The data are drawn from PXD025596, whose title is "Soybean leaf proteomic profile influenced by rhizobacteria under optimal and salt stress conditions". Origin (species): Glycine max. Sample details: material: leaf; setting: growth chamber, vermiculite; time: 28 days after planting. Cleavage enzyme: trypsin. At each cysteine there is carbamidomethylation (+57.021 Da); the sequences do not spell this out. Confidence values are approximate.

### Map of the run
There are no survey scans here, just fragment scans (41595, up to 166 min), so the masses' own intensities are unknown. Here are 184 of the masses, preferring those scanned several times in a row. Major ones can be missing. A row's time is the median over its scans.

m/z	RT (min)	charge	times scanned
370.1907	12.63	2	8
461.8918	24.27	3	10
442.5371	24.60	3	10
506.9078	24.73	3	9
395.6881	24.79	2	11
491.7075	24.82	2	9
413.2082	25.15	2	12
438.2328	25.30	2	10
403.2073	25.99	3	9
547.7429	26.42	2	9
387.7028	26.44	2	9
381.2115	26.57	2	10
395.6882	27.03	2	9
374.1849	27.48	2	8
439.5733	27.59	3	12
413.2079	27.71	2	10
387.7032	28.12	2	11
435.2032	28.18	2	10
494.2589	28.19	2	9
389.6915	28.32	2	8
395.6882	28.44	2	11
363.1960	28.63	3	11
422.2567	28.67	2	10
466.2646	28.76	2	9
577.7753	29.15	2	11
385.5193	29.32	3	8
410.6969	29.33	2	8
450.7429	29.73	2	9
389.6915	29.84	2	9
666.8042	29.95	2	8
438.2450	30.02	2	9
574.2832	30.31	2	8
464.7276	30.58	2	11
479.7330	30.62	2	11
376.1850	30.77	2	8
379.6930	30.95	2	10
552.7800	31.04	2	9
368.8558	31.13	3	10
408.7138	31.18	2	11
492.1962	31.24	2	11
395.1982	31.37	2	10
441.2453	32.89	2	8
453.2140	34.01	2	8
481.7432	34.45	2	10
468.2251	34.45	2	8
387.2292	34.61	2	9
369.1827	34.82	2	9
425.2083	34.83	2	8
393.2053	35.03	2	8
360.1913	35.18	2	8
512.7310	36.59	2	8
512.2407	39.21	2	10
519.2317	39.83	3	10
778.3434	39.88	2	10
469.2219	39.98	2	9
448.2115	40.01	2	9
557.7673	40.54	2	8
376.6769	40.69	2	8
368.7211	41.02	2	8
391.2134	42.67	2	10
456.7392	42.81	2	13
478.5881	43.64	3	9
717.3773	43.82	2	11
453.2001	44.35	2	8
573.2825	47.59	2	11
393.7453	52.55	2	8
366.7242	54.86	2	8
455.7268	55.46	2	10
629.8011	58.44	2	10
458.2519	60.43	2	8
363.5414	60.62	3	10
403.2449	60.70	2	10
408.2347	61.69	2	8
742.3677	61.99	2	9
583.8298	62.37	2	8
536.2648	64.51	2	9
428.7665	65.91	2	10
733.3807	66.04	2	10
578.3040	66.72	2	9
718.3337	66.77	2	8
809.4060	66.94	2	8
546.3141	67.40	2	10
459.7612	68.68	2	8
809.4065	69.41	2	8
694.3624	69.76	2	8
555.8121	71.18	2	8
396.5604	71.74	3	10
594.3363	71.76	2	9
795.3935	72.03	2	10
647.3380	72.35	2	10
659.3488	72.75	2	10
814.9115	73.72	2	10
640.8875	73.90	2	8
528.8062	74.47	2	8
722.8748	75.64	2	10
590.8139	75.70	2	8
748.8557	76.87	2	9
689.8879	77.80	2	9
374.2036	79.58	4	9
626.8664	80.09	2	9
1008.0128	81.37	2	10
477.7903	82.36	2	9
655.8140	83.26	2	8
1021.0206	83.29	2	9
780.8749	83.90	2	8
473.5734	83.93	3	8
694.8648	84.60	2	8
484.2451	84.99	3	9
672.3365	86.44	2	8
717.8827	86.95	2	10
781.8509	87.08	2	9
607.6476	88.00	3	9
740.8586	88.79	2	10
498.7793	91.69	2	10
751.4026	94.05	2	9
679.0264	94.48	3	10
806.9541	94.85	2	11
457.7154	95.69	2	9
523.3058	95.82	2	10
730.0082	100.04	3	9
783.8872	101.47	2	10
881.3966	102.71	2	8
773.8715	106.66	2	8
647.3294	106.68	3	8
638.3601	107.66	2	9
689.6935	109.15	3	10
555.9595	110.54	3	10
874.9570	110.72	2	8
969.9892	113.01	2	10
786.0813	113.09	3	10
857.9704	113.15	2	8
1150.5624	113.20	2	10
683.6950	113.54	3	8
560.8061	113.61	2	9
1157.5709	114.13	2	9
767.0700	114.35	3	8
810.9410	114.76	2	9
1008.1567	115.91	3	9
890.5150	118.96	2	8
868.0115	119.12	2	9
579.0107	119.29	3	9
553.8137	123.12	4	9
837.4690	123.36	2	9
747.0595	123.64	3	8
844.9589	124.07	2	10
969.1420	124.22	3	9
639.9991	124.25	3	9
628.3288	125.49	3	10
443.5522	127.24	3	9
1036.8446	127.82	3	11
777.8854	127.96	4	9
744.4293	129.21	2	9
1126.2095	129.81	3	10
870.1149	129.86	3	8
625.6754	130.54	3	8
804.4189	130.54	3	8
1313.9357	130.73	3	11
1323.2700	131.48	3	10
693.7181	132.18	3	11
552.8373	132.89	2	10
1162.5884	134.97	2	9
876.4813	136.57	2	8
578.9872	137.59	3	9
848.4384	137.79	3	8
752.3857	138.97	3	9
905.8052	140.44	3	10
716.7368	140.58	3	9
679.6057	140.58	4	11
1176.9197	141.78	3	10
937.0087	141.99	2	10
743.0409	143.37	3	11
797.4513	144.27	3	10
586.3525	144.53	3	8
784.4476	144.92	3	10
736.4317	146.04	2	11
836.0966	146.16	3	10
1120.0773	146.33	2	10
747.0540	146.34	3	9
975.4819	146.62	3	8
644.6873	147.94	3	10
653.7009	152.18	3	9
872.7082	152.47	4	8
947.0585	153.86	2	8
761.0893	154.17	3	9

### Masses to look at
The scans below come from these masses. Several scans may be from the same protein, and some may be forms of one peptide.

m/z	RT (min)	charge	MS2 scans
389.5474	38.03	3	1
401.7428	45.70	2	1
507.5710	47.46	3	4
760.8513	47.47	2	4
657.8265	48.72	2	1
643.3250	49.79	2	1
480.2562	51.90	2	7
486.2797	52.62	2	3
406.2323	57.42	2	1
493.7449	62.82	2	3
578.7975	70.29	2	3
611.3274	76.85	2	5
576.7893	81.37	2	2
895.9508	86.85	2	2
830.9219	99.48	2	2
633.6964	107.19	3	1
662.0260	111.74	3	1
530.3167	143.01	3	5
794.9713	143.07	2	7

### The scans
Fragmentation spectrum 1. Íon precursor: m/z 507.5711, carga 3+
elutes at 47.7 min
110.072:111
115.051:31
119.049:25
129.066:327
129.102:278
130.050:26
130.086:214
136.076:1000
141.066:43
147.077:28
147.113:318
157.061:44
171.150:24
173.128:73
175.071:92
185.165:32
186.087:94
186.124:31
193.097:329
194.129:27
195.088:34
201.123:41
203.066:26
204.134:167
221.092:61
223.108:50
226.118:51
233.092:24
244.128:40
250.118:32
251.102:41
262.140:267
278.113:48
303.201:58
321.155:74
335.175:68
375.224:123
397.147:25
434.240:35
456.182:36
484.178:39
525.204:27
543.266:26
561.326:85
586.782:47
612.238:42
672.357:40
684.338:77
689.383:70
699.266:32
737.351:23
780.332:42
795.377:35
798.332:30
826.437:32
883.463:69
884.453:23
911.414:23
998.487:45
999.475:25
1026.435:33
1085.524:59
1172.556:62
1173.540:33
Peptide: AGGYSSDGHQSVLDK (prob. 0.99)
From: Sedoheptulose-1,7-bisphosphatase, chloroplastic (LOC100788090, I1LMN5)
Peaks accounted for: immonium H = 110.072 | int. GG = 115.051 | b(2) = 129.066 | y(1)-H2O = 129.102 | y(1)-NH3 = 130.086 | immonium Y = 136.076 | int. SS-CO = 147.077 | y(1) = 147.113 | int. SS-H2O = 157.061 | int. SS = 175.071 | b(3) = 186.087 | int. GY-CO = 193.097 | int. GH = 195.088 | int. SD = 203.066 | int. GY = 221.092 | int. YS-CO = 223.108 | int. YS-H2O = 233.092 | y(2)-H2O = 244.128 | int. YS = 251.102 | y(2) = 262.140 | int. GGY = 278.113 | y(3) = 375.224 | int. SDGH = 397.147 | y(10)(2+) = 543.266 | y(5) = 561.326 | y(11)(2+) = 586.782 | y(6)-NH3 = 672.357 | y(6) = 689.383 | y(7) = 826.437 | y(8) = 883.463 | y(9) = 998.487 | y(10) = 1085.524 | y(11) = 1172.556

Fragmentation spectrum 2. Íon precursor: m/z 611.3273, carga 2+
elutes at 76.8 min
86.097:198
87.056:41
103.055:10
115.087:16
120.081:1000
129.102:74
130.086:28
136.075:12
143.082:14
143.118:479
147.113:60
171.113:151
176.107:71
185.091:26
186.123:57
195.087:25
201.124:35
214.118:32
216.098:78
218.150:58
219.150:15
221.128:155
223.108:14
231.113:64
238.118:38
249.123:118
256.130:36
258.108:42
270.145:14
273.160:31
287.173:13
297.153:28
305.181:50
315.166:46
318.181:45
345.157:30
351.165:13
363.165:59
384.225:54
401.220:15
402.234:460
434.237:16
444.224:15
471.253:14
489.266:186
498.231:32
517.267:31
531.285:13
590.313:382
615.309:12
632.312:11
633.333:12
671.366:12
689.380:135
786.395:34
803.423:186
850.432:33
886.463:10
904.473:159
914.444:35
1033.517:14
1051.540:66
Peptide: GIFTNVTSPSAK (prob. 0.99)
From: Sedoheptulose-1,7-bisphosphatase, chloroplastic (LOC100788090, I1LMN5)
Peaks accounted for: immonium L/I = 86.097 | immonium N = 87.056 | immonium F = 120.081 | y(1)-H2O = 129.102 | y(1)-NH3 = 130.086 | a(2) = 143.118 | y(1) = 147.113 | b(2) = 171.113 | int. SP = 185.091 | int. NV-CO = 186.123 | y(2)-NH3 = 201.124 | int. NV = 214.118 | int. TN = 216.098 | y(2) = 218.150 | int. FT-CO = 221.128 | int. FT-H2O = 231.113 | int. PSA-H2O = 238.118 | int. FT = 249.123 | int. PSA = 256.130 | y(3)-H2O = 287.173 | int. TNV-H2O = 297.153 | y(3) = 305.181 | int. TNV = 315.166 | b(3) = 318.181 | int. FTN-H2O = 345.157 | int. FTN = 363.165 | y(4)-H2O = 384.225 | b(4)-H2O = 401.220 | y(4) = 402.234 | y(9)-NH3(2+) = 444.224 | y(5)-H2O = 471.253 | y(5) = 489.266 | y(10)-H2O(2+) = 517.267 | y(6) = 590.313 | b(6)-NH3 = 615.309 | y(7)-H2O = 671.366 | y(7) = 689.380 | y(8)-NH3 = 786.395 | y(8) = 803.423 | y(9)-H2O = 886.463 | y(9) = 904.473 | y(10) = 1051.540

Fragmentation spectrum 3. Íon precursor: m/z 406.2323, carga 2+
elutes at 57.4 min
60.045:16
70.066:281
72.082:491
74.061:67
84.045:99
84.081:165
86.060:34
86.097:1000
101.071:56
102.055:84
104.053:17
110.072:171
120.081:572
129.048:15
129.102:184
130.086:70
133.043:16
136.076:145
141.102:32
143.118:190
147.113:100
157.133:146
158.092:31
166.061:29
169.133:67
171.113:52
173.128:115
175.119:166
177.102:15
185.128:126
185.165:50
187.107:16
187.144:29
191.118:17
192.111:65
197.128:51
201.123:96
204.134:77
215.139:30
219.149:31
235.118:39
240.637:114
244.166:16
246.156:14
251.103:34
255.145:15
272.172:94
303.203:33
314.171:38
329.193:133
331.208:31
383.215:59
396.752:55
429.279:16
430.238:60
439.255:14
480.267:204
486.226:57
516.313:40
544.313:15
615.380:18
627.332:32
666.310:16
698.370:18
Peptide: LAFPHAR (prob. 0.99)
From: ATP-dependent Clp protease proteolytic subunit (clpP, Q2PMR0)
Peaks accounted for: immonium P = 70.066 | immonium L/I = 86.097 | immonium H = 110.072 | immonium F = 120.081 | a(2) = 157.133 | y(1)-NH3 = 158.092 | y(1) = 175.119 | b(2) = 185.128 | int. PH = 235.118 | y(4)(2+) = 240.637 | y(2) = 246.156 | y(5)(2+) = 314.171 | y(3) = 383.215 | y(4) = 480.267 | y(5) = 627.332 | y(6) = 698.370

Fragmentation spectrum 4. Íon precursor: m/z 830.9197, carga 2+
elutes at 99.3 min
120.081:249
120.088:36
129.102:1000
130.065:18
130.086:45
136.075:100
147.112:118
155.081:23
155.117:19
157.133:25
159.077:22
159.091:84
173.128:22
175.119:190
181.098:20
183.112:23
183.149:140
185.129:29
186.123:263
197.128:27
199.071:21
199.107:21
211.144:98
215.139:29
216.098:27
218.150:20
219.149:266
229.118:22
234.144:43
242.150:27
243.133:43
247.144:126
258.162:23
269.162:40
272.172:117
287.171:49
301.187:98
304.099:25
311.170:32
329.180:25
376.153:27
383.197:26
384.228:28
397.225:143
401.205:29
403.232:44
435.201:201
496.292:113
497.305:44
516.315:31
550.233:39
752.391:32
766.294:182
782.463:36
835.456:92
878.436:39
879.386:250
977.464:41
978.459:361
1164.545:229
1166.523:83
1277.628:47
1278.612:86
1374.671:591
Peptide: TGKPLWVISEDMER (prob. 0.99)
From: ATP-dependent Clp protease proteolytic subunit (clpP, Q2PMR0)
Peaks accounted for: b(2) = 159.077 | immonium W = 159.091 | y(1) = 175.119 | b(3)-H2O = 269.162 | b(3) = 287.171 | b(4) = 384.228 | int. PLW = 397.225 | y(3) = 435.201 | int. PLWV = 496.292 | b(5) = 497.305 | y(4) = 550.233 | y(6) = 766.294 | b(7) = 782.463 | y(7) = 879.386 | y(8) = 978.459 | y(9) = 1164.545 | y(10) = 1277.628 | y(11) = 1374.671

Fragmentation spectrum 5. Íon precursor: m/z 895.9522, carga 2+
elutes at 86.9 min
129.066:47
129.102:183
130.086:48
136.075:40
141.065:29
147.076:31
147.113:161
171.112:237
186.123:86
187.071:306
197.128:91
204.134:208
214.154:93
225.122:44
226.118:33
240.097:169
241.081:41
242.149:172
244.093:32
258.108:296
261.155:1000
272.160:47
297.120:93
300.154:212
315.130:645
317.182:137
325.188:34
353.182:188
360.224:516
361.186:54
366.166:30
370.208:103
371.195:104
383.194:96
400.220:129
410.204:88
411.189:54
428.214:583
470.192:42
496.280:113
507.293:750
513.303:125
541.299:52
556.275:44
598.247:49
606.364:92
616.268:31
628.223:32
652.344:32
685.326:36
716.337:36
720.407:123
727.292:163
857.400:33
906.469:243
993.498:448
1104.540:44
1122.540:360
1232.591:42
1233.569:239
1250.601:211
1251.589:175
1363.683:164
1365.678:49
Peptide: IGEQLQESGENVFVGGK (prob. 0.99)
From: DUF3119 family protein (GLYMA_13G167300, K7M082)
Peaks accounted for: y(1)-H2O = 129.102 | y(1)-NH3 = 130.086 | y(1) = 147.113 | b(2) = 171.112 | y(2)-H2O = 186.123 | int. GE = 187.071 | y(2) = 204.134 | int. QL-CO = 214.154 | int. EQ-H2O = 240.097 | int. QL = 242.149 | int. EN = 244.093 | int. EQ = 258.108 | y(3) = 261.155 | a(3) = 272.160 | int. GEQ-H2O = 297.120 | b(3) = 300.154 | int. GEQ = 315.130 | int. EQL-H2O = 353.182 | y(4) = 360.224 | int. NVF = 361.186 | int. QLQ = 370.208 | int. EQL = 371.195 | a(4) = 400.220 | b(4)-H2O = 410.204 | b(4)-NH3 = 411.189 | b(4) = 428.214 | y(5) = 507.293 | a(5) = 513.303 | b(5) = 541.299 | y(6) = 606.364 | y(7) = 720.407 | y(9) = 906.469 | y(10) = 993.498 | y(11)-H2O = 1104.540 | y(11) = 1122.540 | y(12)-H2O = 1232.591 | y(12)-NH3 = 1233.569 | y(12) = 1250.601 | y(13) = 1363.683

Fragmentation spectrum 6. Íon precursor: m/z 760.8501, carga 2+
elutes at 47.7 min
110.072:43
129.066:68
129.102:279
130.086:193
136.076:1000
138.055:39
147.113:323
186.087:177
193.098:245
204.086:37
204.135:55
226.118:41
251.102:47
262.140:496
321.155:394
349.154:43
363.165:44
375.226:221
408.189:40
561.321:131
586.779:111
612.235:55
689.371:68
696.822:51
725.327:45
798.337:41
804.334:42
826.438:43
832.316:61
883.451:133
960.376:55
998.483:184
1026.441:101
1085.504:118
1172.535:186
Same neutral mass as scan 1, at another charge and at about the same time. Shared peaks include scan 1's y(5), y(6), y(7), y(8), y(9), y(10), y(11) and y(11)(2+).
Peptide: AGGYSSDGHQSVLDK (prob. 0.99)
From: Sedoheptulose-1,7-bisphosphatase, chloroplastic (LOC100788090, I1LMN5)
Peaks accounted for: immonium H = 110.072 | b(2) = 129.066 | y(1)-H2O = 129.102 | y(1)-NH3 = 130.086 | immonium Y = 136.076 | y(1) = 147.113 | b(3) = 186.087 | int. YS = 251.102 | y(2) = 262.140 | a(4) = 321.155 | b(4) = 349.154 | y(3) = 375.226 | y(5) = 561.321 | y(11)(2+) = 586.779 | y(6) = 689.371 | y(13)(2+) = 696.822 | y(14)(2+) = 725.327 | y(7) = 826.438 | b(9) = 832.316 | y(8) = 883.451 | b(10) = 960.376 | y(9) = 998.483 | y(10) = 1085.504 | y(11) = 1172.535

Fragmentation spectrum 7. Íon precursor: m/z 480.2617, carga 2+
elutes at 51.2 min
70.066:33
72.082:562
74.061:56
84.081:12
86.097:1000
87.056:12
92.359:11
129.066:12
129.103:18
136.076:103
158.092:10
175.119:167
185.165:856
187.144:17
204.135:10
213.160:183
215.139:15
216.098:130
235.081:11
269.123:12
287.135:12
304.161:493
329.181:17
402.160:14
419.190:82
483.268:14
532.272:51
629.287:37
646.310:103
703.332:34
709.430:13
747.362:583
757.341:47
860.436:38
Peptide: VITNIDER (prob. 0.99)
From: Sedoheptulose-1,7-bisphosphatase, chloroplastic (LOC100788090, I1LMN5)
Peaks accounted for: immonium V = 72.082 | immonium T = 74.061 | immonium L/I = 86.097 | immonium N = 87.056 | y(1)-NH3 = 158.092 | y(1) = 175.119 | a(2) = 185.165 | int. IT-CO = 187.144 | b(2) = 213.160 | int. IT = 215.139 | int. TN = 216.098 | y(2)-NH3 = 287.135 | y(2) = 304.161 | int. ITN = 329.181 | y(3)-NH3 = 402.160 | y(3) = 419.190 | y(4) = 532.272 | y(5)-NH3 = 629.287 | y(5) = 646.310 | y(6) = 747.362

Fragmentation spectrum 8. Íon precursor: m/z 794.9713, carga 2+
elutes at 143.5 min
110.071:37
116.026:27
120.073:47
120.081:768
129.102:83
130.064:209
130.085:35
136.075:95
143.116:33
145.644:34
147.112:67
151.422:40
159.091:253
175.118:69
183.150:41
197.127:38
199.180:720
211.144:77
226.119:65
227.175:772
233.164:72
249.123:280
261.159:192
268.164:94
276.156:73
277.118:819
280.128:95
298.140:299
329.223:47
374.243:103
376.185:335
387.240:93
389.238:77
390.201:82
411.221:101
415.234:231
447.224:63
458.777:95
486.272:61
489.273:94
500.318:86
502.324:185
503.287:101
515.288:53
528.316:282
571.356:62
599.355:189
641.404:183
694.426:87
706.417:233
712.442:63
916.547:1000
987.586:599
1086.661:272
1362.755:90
Peptide: LLFEVAPLGFLIEK (prob. 0.99)
From: Sedoheptulose-1,7-bisphosphatase, chloroplastic (LOC100788090, I1LMN5)
Peaks accounted for: immonium F = 120.081 | y(1)-H2O = 129.102 | y(1)-NH3 = 130.085 | y(1) = 147.112 | int. PL-CO = 183.150 | a(2) = 199.180 | int. PL = 211.144 | b(2) = 227.175 | int. LF-CO = 233.164 | int. FE-CO = 249.123 | int. LF = 261.159 | int. VAP = 268.164 | y(2) = 276.156 | int. FE = 277.118 | b(3) = 374.243 | int. FEV = 376.185 | y(3) = 389.238 | int. LFE = 390.201 | int. PLGF = 415.234 | int. FEVA = 447.224 | y(8)(2+) = 458.777 | int. LFEV = 489.273 | y(4) = 502.324 | b(4) = 503.287 | int. PLGFL = 528.316 | int. PLGFLI = 641.404 | y(6) = 706.417 | y(8) = 916.547 | y(9) = 987.586 | y(10) = 1086.661 | y(12) = 1362.755

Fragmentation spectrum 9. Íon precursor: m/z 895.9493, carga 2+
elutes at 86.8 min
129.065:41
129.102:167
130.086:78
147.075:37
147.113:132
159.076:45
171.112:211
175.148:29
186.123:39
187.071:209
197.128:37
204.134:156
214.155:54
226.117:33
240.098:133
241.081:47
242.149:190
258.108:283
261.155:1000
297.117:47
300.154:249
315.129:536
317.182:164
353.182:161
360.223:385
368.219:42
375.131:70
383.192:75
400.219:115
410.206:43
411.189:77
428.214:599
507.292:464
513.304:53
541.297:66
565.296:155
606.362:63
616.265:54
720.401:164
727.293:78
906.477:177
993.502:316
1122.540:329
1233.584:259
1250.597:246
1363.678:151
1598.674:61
The same precursor as scan 5 and at about the same time. Recurring here: scan 5's y(4), y(5), y(6), y(7), y(10), y(11), y(12) and y(13).
Peptide: IGEQLQESGENVFVGGK (prob. 0.99)
From: DUF3119 family protein (GLYMA_13G167300, K7M082)
Peaks accounted for: y(1)-H2O = 129.102 | y(1)-NH3 = 130.086 | y(1) = 147.113 | int. GE-CO = 159.076 | b(2) = 171.112 | y(2)-H2O = 186.123 | int. GE = 187.071 | y(2) = 204.134 | int. QL-CO = 214.155 | int. EQ-H2O = 240.098 | int. QL = 242.149 | int. EQ = 258.108 | y(3) = 261.155 | int. GEQ-H2O = 297.117 | b(3) = 300.154 | int. GEQ = 315.129 | y(4) = 360.223 | a(4) = 400.219 | b(4)-H2O = 410.206 | b(4)-NH3 = 411.189 | b(4) = 428.214 | y(5) = 507.292 | a(5) = 513.304 | b(5) = 541.297 | y(6) = 606.362 | y(7) = 720.401 | y(10) = 993.502 | y(11) = 1122.540 | y(12) = 1250.597 | y(13) = 1363.678

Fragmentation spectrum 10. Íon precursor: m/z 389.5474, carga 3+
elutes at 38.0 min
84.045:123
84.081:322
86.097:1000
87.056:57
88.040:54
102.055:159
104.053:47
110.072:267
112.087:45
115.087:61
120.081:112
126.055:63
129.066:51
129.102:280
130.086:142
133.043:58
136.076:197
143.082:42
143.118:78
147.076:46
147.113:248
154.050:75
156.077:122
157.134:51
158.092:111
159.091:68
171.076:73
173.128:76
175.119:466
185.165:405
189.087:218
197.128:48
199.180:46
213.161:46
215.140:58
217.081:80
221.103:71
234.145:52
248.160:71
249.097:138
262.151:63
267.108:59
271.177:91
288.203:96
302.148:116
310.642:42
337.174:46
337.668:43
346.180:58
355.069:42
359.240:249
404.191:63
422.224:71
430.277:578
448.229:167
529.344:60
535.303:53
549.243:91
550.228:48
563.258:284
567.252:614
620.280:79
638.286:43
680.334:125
Peptide: EHKGDAVAAIR (prob. 0.99)
From: Nascent polypeptide-associated complex subunit alpha-like UBA domain-containing protein (LOC100527218, C6T3N4)
Peaks accounted for: immonium E-H2O = 84.045 | immonium K-NH3 = 84.081 | immonium L/I = 86.097 | immonium D = 88.040 | a(1) = 102.055 | immonium H = 110.072 | immonium R-NH3 = 112.087 | int. AA-CO = 115.087 | int. AA = 143.082 | y(1)-NH3 = 158.092 | y(1) = 175.119 | b(2)-H2O = 249.097 | b(2) = 267.108 | y(2)-NH3 = 271.177 | y(2) = 288.203 | b(6)-H2O(2+) = 310.642 | y(3) = 359.240 | y(4) = 430.277 | y(5) = 529.344 | b(5)-H2O = 549.243 | b(5)-NH3 = 550.228 | b(5) = 567.252 | b(6)-H2O = 620.280 | b(6) = 638.286

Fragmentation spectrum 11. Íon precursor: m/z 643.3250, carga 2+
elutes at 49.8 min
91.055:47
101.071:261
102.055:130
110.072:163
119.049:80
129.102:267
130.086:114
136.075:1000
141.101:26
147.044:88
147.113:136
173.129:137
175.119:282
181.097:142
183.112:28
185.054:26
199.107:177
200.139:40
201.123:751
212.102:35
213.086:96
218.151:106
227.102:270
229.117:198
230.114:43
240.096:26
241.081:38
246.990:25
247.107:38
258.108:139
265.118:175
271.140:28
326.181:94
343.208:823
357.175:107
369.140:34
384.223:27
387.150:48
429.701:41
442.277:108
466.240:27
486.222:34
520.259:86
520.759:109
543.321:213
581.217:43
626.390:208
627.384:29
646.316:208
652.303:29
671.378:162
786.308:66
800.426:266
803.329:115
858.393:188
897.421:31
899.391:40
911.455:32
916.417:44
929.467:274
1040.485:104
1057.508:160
Peptide: DIQEEQTVPAR (prob. 0.99)
From: DNA-directed RNA polymerase subunit beta (rpoB, Q8HVY5)
Peaks accounted for: immonium Q = 101.071 | immonium E = 102.055 | y(1) = 175.119 | a(2) = 201.123 | int. QT-H2O = 212.102 | b(2) = 229.117 | int. QT = 230.114 | int. QE-H2O = 240.096 | int. QE = 258.108 | y(3)-NH3 = 326.181 | y(3) = 343.208 | b(3) = 357.175 | int. QEE-H2O = 369.140 | int. QEE = 387.150 | y(4) = 442.277 | b(4) = 486.222 | y(9)-H2O(2+) = 520.259 | y(9)-NH3(2+) = 520.759 | y(5) = 543.321 | y(6) = 671.378 | y(7) = 800.426 | y(8)-H2O = 911.455 | y(8) = 929.467 | b(9) = 1040.485 | y(9) = 1057.508

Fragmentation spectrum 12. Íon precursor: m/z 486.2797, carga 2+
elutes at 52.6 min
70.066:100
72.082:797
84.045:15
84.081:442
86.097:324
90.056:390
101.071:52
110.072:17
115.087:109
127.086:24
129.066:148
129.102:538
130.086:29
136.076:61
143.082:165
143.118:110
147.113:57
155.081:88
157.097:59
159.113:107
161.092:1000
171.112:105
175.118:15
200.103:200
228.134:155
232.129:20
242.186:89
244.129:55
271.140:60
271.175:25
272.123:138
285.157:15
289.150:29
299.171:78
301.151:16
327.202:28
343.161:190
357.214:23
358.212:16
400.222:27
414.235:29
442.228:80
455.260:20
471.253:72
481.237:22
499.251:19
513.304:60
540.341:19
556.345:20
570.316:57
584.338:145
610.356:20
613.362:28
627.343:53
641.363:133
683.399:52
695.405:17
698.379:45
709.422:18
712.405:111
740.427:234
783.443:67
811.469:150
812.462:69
Peptide: LKDGVAVGAAA (prob. 0.99)
From: Sedoheptulose-1,7-bisphosphatase, chloroplastic (LOC100788090, I1LMN5)
Peaks accounted for: immonium V = 72.082 | immonium K-NH3 = 84.081 | immonium L/I = 86.097 | y(1) = 90.056 | int. GA-CO = 101.071 | int. GA = 129.066 | int. GV-CO = 129.102 | y(2)-H2O = 143.082 | int. VA-CO = 143.118 | int. GV = 157.097 | y(2) = 161.092 | int. VA = 171.112 | int. GAA = 200.103 | int. GVA = 228.134 | y(3) = 232.129 | b(2) = 242.186 | int. KD = 244.129 | y(4)-H2O = 271.140 | int. DGV = 272.123 | y(4) = 289.150 | int. AVGA = 299.171 | int. KDG = 301.151 | int. GVAV = 327.202 | int. DGVA = 343.161 | b(3) = 357.214 | int. KDGV = 400.222 | b(4) = 414.235 | b(5) = 513.304 | a(6) = 556.345 | b(6) = 584.338 | b(8) = 740.427 | b(9) = 811.469

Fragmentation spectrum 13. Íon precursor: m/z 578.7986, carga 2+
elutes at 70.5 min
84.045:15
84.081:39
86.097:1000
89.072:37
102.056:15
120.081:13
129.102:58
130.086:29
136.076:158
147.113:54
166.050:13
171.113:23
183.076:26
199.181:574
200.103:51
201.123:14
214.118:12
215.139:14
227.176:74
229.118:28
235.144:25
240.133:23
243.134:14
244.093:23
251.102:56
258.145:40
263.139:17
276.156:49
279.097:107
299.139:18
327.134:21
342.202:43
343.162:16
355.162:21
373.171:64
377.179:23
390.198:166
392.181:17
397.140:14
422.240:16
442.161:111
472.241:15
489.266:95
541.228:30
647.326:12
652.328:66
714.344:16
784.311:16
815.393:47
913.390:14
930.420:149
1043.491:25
Peptide: LIDYYVNEK (prob. 0.99)
From: Sedoheptulose-1,7-bisphosphatase, chloroplastic (LOC100788090, I1LMN5)
Peaks accounted for: immonium E-H2O = 84.045 | immonium K-NH3 = 84.081 | immonium L/I = 86.097 | immonium E = 102.056 | y(1)-H2O = 129.102 | y(1)-NH3 = 130.086 | immonium Y = 136.076 | y(1) = 147.113 | a(2) = 199.181 | int. ID-CO = 201.123 | int. VN = 214.118 | b(2) = 227.176 | int. ID = 229.118 | int. YV-CO = 235.144 | int. NE = 244.093 | int. DY-CO = 251.102 | y(2)-H2O = 258.145 | int. YV = 263.139 | y(2) = 276.156 | int. DY = 279.097 | int. YY-CO = 299.139 | int. YY = 327.134 | b(3) = 342.202 | int. VNE = 343.162 | y(3)-NH3 = 373.171 | int. YVN = 377.179 | y(3) = 390.198 | int. IDY = 392.181 | int. DYY = 442.161 | y(4)-NH3 = 472.241 | y(4) = 489.266 | int. DYYV = 541.228 | y(5) = 652.328 | y(6) = 815.393 | y(7)-NH3 = 913.390 | y(7) = 930.420

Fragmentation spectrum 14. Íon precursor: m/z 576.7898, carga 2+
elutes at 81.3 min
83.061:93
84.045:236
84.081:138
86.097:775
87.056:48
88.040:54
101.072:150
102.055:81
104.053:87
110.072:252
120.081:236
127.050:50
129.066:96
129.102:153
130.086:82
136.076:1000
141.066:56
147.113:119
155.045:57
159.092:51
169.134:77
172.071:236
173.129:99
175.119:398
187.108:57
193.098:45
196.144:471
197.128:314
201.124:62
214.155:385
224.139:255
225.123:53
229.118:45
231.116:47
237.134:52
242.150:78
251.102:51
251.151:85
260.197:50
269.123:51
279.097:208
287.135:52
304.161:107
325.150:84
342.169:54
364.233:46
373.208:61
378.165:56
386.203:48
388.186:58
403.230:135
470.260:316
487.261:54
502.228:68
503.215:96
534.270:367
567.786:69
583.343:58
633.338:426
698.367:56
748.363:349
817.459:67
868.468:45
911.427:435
Peptide: QLYDVMVER (prob. 0.99)
From: DUF3119 family protein (GLYMA_13G167300, K7M082)
Peaks accounted for: immonium E-H2O = 84.045 | immonium L/I = 86.097 | immonium D = 88.040 | a(1) = 101.072 | immonium E = 102.055 | immonium M = 104.053 | immonium Y = 136.076 | y(1) = 175.119 | int. VE-CO = 201.124 | a(2) = 214.155 | b(2)-H2O = 224.139 | b(2)-NH3 = 225.123 | int. VE = 229.118 | int. VM = 231.116 | b(2) = 242.150 | int. YD-CO = 251.102 | int. YD = 279.097 | y(2)-NH3 = 287.135 | y(2) = 304.161 | int. YDV = 378.165 | y(3)-NH3 = 386.203 | b(3)-NH3 = 388.186 | y(3) = 403.230 | b(4)-H2O = 502.228 | b(4)-NH3 = 503.215 | y(4) = 534.270 | prec-H2O(2+) = 567.786 | y(5) = 633.338 | y(6) = 748.363 | y(7) = 911.427

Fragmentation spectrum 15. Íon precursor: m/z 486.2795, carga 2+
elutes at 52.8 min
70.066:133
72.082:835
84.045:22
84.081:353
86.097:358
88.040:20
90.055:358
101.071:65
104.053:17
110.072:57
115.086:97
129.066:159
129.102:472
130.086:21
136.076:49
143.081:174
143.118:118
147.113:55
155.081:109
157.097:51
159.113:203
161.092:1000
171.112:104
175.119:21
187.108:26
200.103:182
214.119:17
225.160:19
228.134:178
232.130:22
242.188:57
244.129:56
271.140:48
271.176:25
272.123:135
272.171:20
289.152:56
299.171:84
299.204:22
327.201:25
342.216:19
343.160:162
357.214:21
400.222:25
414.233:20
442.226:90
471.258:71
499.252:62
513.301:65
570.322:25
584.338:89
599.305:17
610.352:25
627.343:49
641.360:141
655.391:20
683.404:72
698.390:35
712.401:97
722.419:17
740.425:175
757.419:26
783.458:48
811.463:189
The same precursor as scan 12 and at about the same time. Recurring here: scan 12's b(5), b(6), b(8), b(9), y(1), y(2), y(3) and y(4).
Peptide: LKDGVAVGAAA (prob. 0.98)
From: Sedoheptulose-1,7-bisphosphatase, chloroplastic (LOC100788090, I1LMN5)
Peaks accounted for: immonium V = 72.082 | immonium K-NH3 = 84.081 | immonium L/I = 86.097 | immonium D = 88.040 | y(1) = 90.055 | int. GA-CO = 101.071 | int. GA = 129.066 | int. GV-CO = 129.102 | y(2)-H2O = 143.081 | int. VA-CO = 143.118 | int. GV = 157.097 | y(2) = 161.092 | int. VA = 171.112 | int. GAA = 200.103 | y(3)-H2O = 214.119 | b(2)-NH3 = 225.160 | int. GVA = 228.134 | y(3) = 232.130 | b(2) = 242.188 | int. KD = 244.129 | y(4)-H2O = 271.140 | int. DGV = 272.123 | y(4) = 289.152 | int. AVGA = 299.171 | int. GVAV = 327.201 | int. DGVA = 343.160 | b(3) = 357.214 | b(4) = 414.233 | b(5) = 513.301 | b(6) = 584.338 | b(7) = 683.404 | b(8)-H2O = 722.419 | b(8) = 740.425 | b(9) = 811.463

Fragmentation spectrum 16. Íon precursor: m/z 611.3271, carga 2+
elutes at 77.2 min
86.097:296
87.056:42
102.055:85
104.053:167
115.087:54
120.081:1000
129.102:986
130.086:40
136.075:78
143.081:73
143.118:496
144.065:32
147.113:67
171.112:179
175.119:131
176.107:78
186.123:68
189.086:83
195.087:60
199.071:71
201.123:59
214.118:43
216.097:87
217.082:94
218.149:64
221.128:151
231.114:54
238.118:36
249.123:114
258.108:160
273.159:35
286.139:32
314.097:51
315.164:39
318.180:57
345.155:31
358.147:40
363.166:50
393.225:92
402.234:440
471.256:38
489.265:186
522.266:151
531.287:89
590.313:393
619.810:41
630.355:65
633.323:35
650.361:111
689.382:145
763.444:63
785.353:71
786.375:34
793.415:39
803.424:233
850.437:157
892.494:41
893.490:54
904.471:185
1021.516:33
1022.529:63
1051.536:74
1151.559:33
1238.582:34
The same precursor as scan 2 and at about the same time. The peaks in common include that scan's y(2), y(4), y(5), y(6), y(7), y(8), y(9) and y(10).
Peptide: GIFTNVTSPSAK (prob. 0.99)
From: Sedoheptulose-1,7-bisphosphatase, chloroplastic (LOC100788090, I1LMN5)
Peaks accounted for: immonium L/I = 86.097 | immonium N = 87.056 | immonium F = 120.081 | y(1)-H2O = 129.102 | y(1)-NH3 = 130.086 | a(2) = 143.118 | y(1) = 147.113 | b(2) = 171.112 | int. NV-CO = 186.123 | int. TS = 189.086 | y(2)-NH3 = 201.123 | int. NV = 214.118 | int. TN = 216.097 | y(2) = 218.149 | int. FT-CO = 221.128 | int. FT-H2O = 231.114 | int. FT = 249.123 | int. TSP = 286.139 | int. TNV = 315.164 | b(3) = 318.180 | int. FTN-H2O = 345.155 | int. FTN = 363.166 | y(4) = 402.234 | y(5)-H2O = 471.256 | y(5) = 489.265 | y(6) = 590.313 | y(7) = 689.382 | y(8) = 803.424 | y(9) = 904.471 | y(10) = 1051.536

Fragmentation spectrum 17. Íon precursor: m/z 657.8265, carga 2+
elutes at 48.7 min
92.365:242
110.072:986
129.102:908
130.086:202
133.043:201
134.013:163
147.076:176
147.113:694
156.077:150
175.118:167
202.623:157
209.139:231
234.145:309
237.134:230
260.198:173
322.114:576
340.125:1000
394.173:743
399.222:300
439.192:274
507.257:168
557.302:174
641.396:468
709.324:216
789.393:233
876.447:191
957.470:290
Peptide: DSHVQAAVICSK (prob. 0.99)
From: FAD-binding PCMH-type domain-containing protein (LOC100782093, I1K2X6)
Peaks accounted for: immonium H = 110.072 | y(1)-H2O = 129.102 | y(1)-NH3 = 130.086 | immonium C(cam) = 133.043 | y(1) = 147.113 | int. HV-CO = 209.139 | y(2) = 234.145 | int. HV = 237.134 | b(3)-H2O = 322.114 | b(3) = 340.125 | y(3) = 394.173 | b(4) = 439.192 | y(4) = 507.257 | b(7) = 709.324 | y(8) = 876.447

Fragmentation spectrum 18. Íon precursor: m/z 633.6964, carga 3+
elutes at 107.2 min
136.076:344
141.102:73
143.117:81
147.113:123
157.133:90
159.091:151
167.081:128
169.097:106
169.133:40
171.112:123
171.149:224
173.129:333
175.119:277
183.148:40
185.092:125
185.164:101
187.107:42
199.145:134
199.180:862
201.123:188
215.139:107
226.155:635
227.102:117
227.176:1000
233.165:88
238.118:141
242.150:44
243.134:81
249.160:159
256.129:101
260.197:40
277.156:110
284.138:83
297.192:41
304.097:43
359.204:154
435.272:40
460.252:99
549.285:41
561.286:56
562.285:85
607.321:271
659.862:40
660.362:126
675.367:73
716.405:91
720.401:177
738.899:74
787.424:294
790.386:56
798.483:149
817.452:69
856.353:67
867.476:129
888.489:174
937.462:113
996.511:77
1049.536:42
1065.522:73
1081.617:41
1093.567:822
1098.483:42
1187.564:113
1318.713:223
Peptide: LLVPSAPKPEFIFTPSR (prob. 0.99)
From: FAD-binding PCMH-type domain-containing protein (LOC100782093, I1K2X6)
Peaks accounted for: int. AP-CO = 141.102 | int. PS-H2O = 167.081 | int. AP = 169.097 | y(1) = 175.119 | int. PS = 185.092 | a(2) = 199.180 | int. PK = 226.155 | int. PE = 227.102 | b(2) = 227.176 | int. PSA-H2O = 238.118 | int. PSA = 256.129 | int. APK = 297.192 | y(3) = 359.204 | y(4) = 460.252 | y(5) = 607.321 | y(11)(2+) = 659.862 | y(6) = 720.401 | y(13)(2+) = 738.899 | y(14)(2+) = 787.424 | y(7) = 867.476 | y(8) = 996.511 | y(9) = 1093.567 | y(11) = 1318.713

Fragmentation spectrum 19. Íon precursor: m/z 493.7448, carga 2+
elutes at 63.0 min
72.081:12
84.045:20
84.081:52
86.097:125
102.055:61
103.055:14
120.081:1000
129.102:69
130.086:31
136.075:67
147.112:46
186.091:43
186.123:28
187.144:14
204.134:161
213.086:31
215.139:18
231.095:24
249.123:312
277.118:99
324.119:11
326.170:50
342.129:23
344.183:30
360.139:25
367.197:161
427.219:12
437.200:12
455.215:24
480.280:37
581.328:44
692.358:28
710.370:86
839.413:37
Peptide: FEETLYGK (prob. 0.99)
From: Sedoheptulose-1,7-bisphosphatase, chloroplastic (LOC100788090, I1LMN5)
Peaks accounted for: immonium E-H2O = 84.045 | immonium K-NH3 = 84.081 | immonium L/I = 86.097 | immonium E = 102.055 | immonium F = 120.081 | y(1)-H2O = 129.102 | y(1)-NH3 = 130.086 | immonium Y = 136.075 | y(1) = 147.112 | y(2)-H2O = 186.123 | int. TL-CO = 187.144 | y(2) = 204.134 | int. ET-H2O = 213.086 | int. TL = 215.139 | int. ET = 231.095 | a(2) = 249.123 | b(2) = 277.118 | int. ETL-H2O = 326.170 | int. EET-H2O = 342.129 | int. ETL = 344.183 | int. EET = 360.139 | y(3) = 367.197 | y(4) = 480.280 | y(5) = 581.328 | y(6)-H2O = 692.358 | y(6) = 710.370 | y(7) = 839.413

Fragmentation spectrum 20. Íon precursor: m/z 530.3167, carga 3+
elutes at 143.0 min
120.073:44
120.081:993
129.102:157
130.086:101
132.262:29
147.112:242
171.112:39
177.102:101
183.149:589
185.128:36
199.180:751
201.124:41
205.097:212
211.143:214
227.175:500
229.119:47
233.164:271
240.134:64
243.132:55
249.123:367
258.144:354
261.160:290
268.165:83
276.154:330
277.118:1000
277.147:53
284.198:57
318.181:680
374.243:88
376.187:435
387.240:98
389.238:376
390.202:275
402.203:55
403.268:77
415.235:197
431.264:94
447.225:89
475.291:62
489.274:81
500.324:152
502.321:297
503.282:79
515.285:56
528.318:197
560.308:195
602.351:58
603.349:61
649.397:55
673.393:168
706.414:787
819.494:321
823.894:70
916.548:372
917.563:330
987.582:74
The same neutral mass as scan 8, at another charge and at about the same time. Shared peaks include that scan's b(4), y(1), y(2), y(3), y(4), y(6), y(8) and y(9).
Peptide: LLFEVAPLGFLIEK (prob. 0.99)
From: Sedoheptulose-1,7-bisphosphatase, chloroplastic (LOC100788090, I1LMN5)
Peaks accounted for: immonium F = 120.081 | y(1)-H2O = 129.102 | y(1)-NH3 = 130.086 | y(1) = 147.112 | int. VA = 171.112 | int. GF-CO = 177.102 | int. PL-CO = 183.149 | a(2) = 199.180 | int. EV-CO = 201.124 | int. GF = 205.097 | int. PL = 211.143 | b(2) = 227.175 | int. EV = 229.119 | int. LF-CO = 233.164 | int. IE = 243.132 | int. FE-CO = 249.123 | y(2)-H2O = 258.144 | int. LF = 261.160 | int. VAP = 268.165 | y(2) = 276.154 | int. FE = 277.118 | int. LGF = 318.181 | b(3) = 374.243 | int. FEV = 376.187 | y(3) = 389.238 | int. LFE = 390.202 | int. PLGF = 415.235 | int. LGFL = 431.264 | int. FEVA = 447.225 | a(4) = 475.291 | y(4) = 502.321 | b(4) = 503.282 | int. PLGFL = 528.318 | b(5) = 602.351 | y(5) = 649.397 | b(6) = 673.393 | y(6) = 706.414 | y(7) = 819.494 | y(8) = 916.548 | y(9) = 987.582

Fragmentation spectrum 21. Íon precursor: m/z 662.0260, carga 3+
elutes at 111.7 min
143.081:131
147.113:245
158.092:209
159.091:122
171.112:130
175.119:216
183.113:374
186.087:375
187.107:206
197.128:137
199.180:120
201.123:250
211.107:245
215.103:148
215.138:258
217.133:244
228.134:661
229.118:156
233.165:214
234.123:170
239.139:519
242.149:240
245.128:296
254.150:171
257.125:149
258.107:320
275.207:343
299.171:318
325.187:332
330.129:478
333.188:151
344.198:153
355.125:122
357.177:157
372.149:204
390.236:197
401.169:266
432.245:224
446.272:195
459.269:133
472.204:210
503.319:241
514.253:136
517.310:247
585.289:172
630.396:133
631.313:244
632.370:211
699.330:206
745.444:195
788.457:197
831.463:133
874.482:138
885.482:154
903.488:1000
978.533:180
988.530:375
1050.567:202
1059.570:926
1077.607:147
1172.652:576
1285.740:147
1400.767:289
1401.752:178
Peptide: INAADVDIIANELELDKK (prob. 0.99)
From: Nascent polypeptide-associated complex subunit alpha-like UBA domain-containing protein (LOC100527218, C6T3N4)
Peaks accounted for: y(1) = 147.113 | y(3)-NH3(2+) = 187.107 | b(2)-NH3 = 211.107 | b(2) = 228.134 | int. NAA = 257.125 | int. AAD = 258.107 | y(2) = 275.207 | b(3) = 299.171 | int. DVD = 330.129 | int. NEL = 357.177 | int. NAAD = 372.149 | y(3) = 390.236 | int. ADVD = 401.169 | y(4) = 503.319 | b(7) = 699.330 | y(6) = 745.444 | y(7) = 874.482 | b(10)-H2O = 978.533 | y(8) = 988.530 | y(9) = 1059.570 | y(10) = 1172.652 | y(11) = 1285.740 | y(12) = 1400.767

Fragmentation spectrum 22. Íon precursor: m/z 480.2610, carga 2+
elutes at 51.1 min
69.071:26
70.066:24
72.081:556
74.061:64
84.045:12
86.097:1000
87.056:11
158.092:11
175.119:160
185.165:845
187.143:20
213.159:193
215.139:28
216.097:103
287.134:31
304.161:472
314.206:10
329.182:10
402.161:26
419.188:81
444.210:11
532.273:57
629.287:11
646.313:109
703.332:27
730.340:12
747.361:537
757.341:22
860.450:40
Same precursor as scan 7 and at about the same time. Shared peaks include that scan's b(2), y(1), y(2), y(3), y(4), y(5) and y(6).
Peptide: VITNIDER (prob. 0.99)
From: Sedoheptulose-1,7-bisphosphatase, chloroplastic (LOC100788090, I1LMN5)
Peaks accounted for: immonium V = 72.081 | immonium T = 74.061 | immonium E-H2O = 84.045 | immonium L/I = 86.097 | immonium N = 87.056 | y(1)-NH3 = 158.092 | y(1) = 175.119 | a(2) = 185.165 | int. IT-CO = 187.143 | b(2) = 213.159 | int. IT = 215.139 | int. TN = 216.097 | y(2)-NH3 = 287.134 | y(2) = 304.161 | b(3) = 314.206 | int. ITN = 329.182 | y(3)-NH3 = 402.161 | y(3) = 419.188 | int. TNID = 444.210 | y(4) = 532.273 | y(5)-NH3 = 629.287 | y(5) = 646.313 | y(6)-NH3 = 730.340 | y(6) = 747.361 | y(7) = 860.450

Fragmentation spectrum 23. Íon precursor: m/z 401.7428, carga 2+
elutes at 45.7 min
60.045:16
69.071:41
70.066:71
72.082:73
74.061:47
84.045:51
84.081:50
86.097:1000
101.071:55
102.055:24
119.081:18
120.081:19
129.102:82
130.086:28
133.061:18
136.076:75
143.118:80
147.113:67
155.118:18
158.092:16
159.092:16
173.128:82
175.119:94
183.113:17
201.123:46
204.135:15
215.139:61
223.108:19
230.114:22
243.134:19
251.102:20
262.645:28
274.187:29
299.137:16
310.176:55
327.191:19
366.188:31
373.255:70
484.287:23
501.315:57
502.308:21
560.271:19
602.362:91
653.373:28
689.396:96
Peptide: no reliable match

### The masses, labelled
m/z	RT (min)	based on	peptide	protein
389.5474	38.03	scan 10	EHKGDAVAAIR	Nascent polypeptide-associated complex subunit alpha-like UBA domain-containing protein (C6T3N4)
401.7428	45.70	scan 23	unknown	-
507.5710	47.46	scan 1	AGGYSSDGHQSVLDK	Sedoheptulose-1,7-bisphosphatase, chloroplastic (I1LMN5)
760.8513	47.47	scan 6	AGGYSSDGHQSVLDK	Sedoheptulose-1,7-bisphosphatase, chloroplastic (I1LMN5)
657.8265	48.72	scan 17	DSHVQAAVICSK	FAD-binding PCMH-type domain-containing protein (I1K2X6)
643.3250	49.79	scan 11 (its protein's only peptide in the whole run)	DIQEEQTVPAR	rpoB (rests on one peptide)
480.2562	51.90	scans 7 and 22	VITNIDER	Sedoheptulose-1,7-bisphosphatase, chloroplastic (I1LMN5)
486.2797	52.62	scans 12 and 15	LKDGVAVGAAA	Sedoheptulose-1,7-bisphosphatase, chloroplastic (I1LMN5)
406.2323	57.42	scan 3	LAFPHAR	clpP
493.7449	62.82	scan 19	FEETLYGK	Sedoheptulose-1,7-bisphosphatase, chloroplastic (I1LMN5)
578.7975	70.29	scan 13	LIDYYVNEK	Sedoheptulose-1,7-bisphosphatase, chloroplastic (I1LMN5)
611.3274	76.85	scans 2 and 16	GIFTNVTSPSAK	Sedoheptulose-1,7-bisphosphatase, chloroplastic (I1LMN5)
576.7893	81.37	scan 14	QLYDVMVER	DUF3119 family protein (K7M082)
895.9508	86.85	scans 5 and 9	IGEQLQESGENVFVGGK	DUF3119 family protein (K7M082)
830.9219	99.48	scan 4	TGKPLWVISEDMER	clpP
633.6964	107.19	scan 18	LLVPSAPKPEFIFTPSR	FAD-binding PCMH-type domain-containing protein (I1K2X6)
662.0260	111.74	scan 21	INAADVDIIANELELDKK	Nascent polypeptide-associated complex subunit alpha-like UBA domain-containing protein (C6T3N4)
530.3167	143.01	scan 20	LLFEVAPLGFLIEK	Sedoheptulose-1,7-bisphosphatase, chloroplastic (I1LMN5)
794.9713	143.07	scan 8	LLFEVAPLGFLIEK	Sedoheptulose-1,7-bisphosphatase, chloroplastic (I1LMN5)

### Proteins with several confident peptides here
- Scans 1, 2, 6, 7, 8, 12, 13, 15, 16, 19, 20 and 22: 7 peptides of Sedoheptulose-1,7-bisphosphatase, chloroplastic (LOC100788090, I1LMN5). These scans cover residues 271-279, 301-312, 317-353, 367-374 and 377-387 of its 387 residues.
- Scans 3 and 4: 2 peptides of ATP-dependent Clp protease proteolytic subunit (clpP, Q2PMR0). These scans cover residues 116-122 and 162-175 of its 196 residues.
- Scans 5, 9 and 14: 2 peptides of DUF3119 family protein (GLYMA_13G167300, K7M082). These scans cover residues 138-154 and 200-208 of its 220 residues.
- Scans 10 and 21: 2 peptides of Nascent polypeptide-associated complex subunit alpha-like UBA domain-containing protein (LOC100527218, C6T3N4). These scans cover residues 71-88 and 96-106 of its 110 residues.
- Scans 17 and 18: 2 peptides of FAD-binding PCMH-type domain-containing protein (LOC100782093, I1K2X6). These scans cover residues 69-97 of its 531 residues.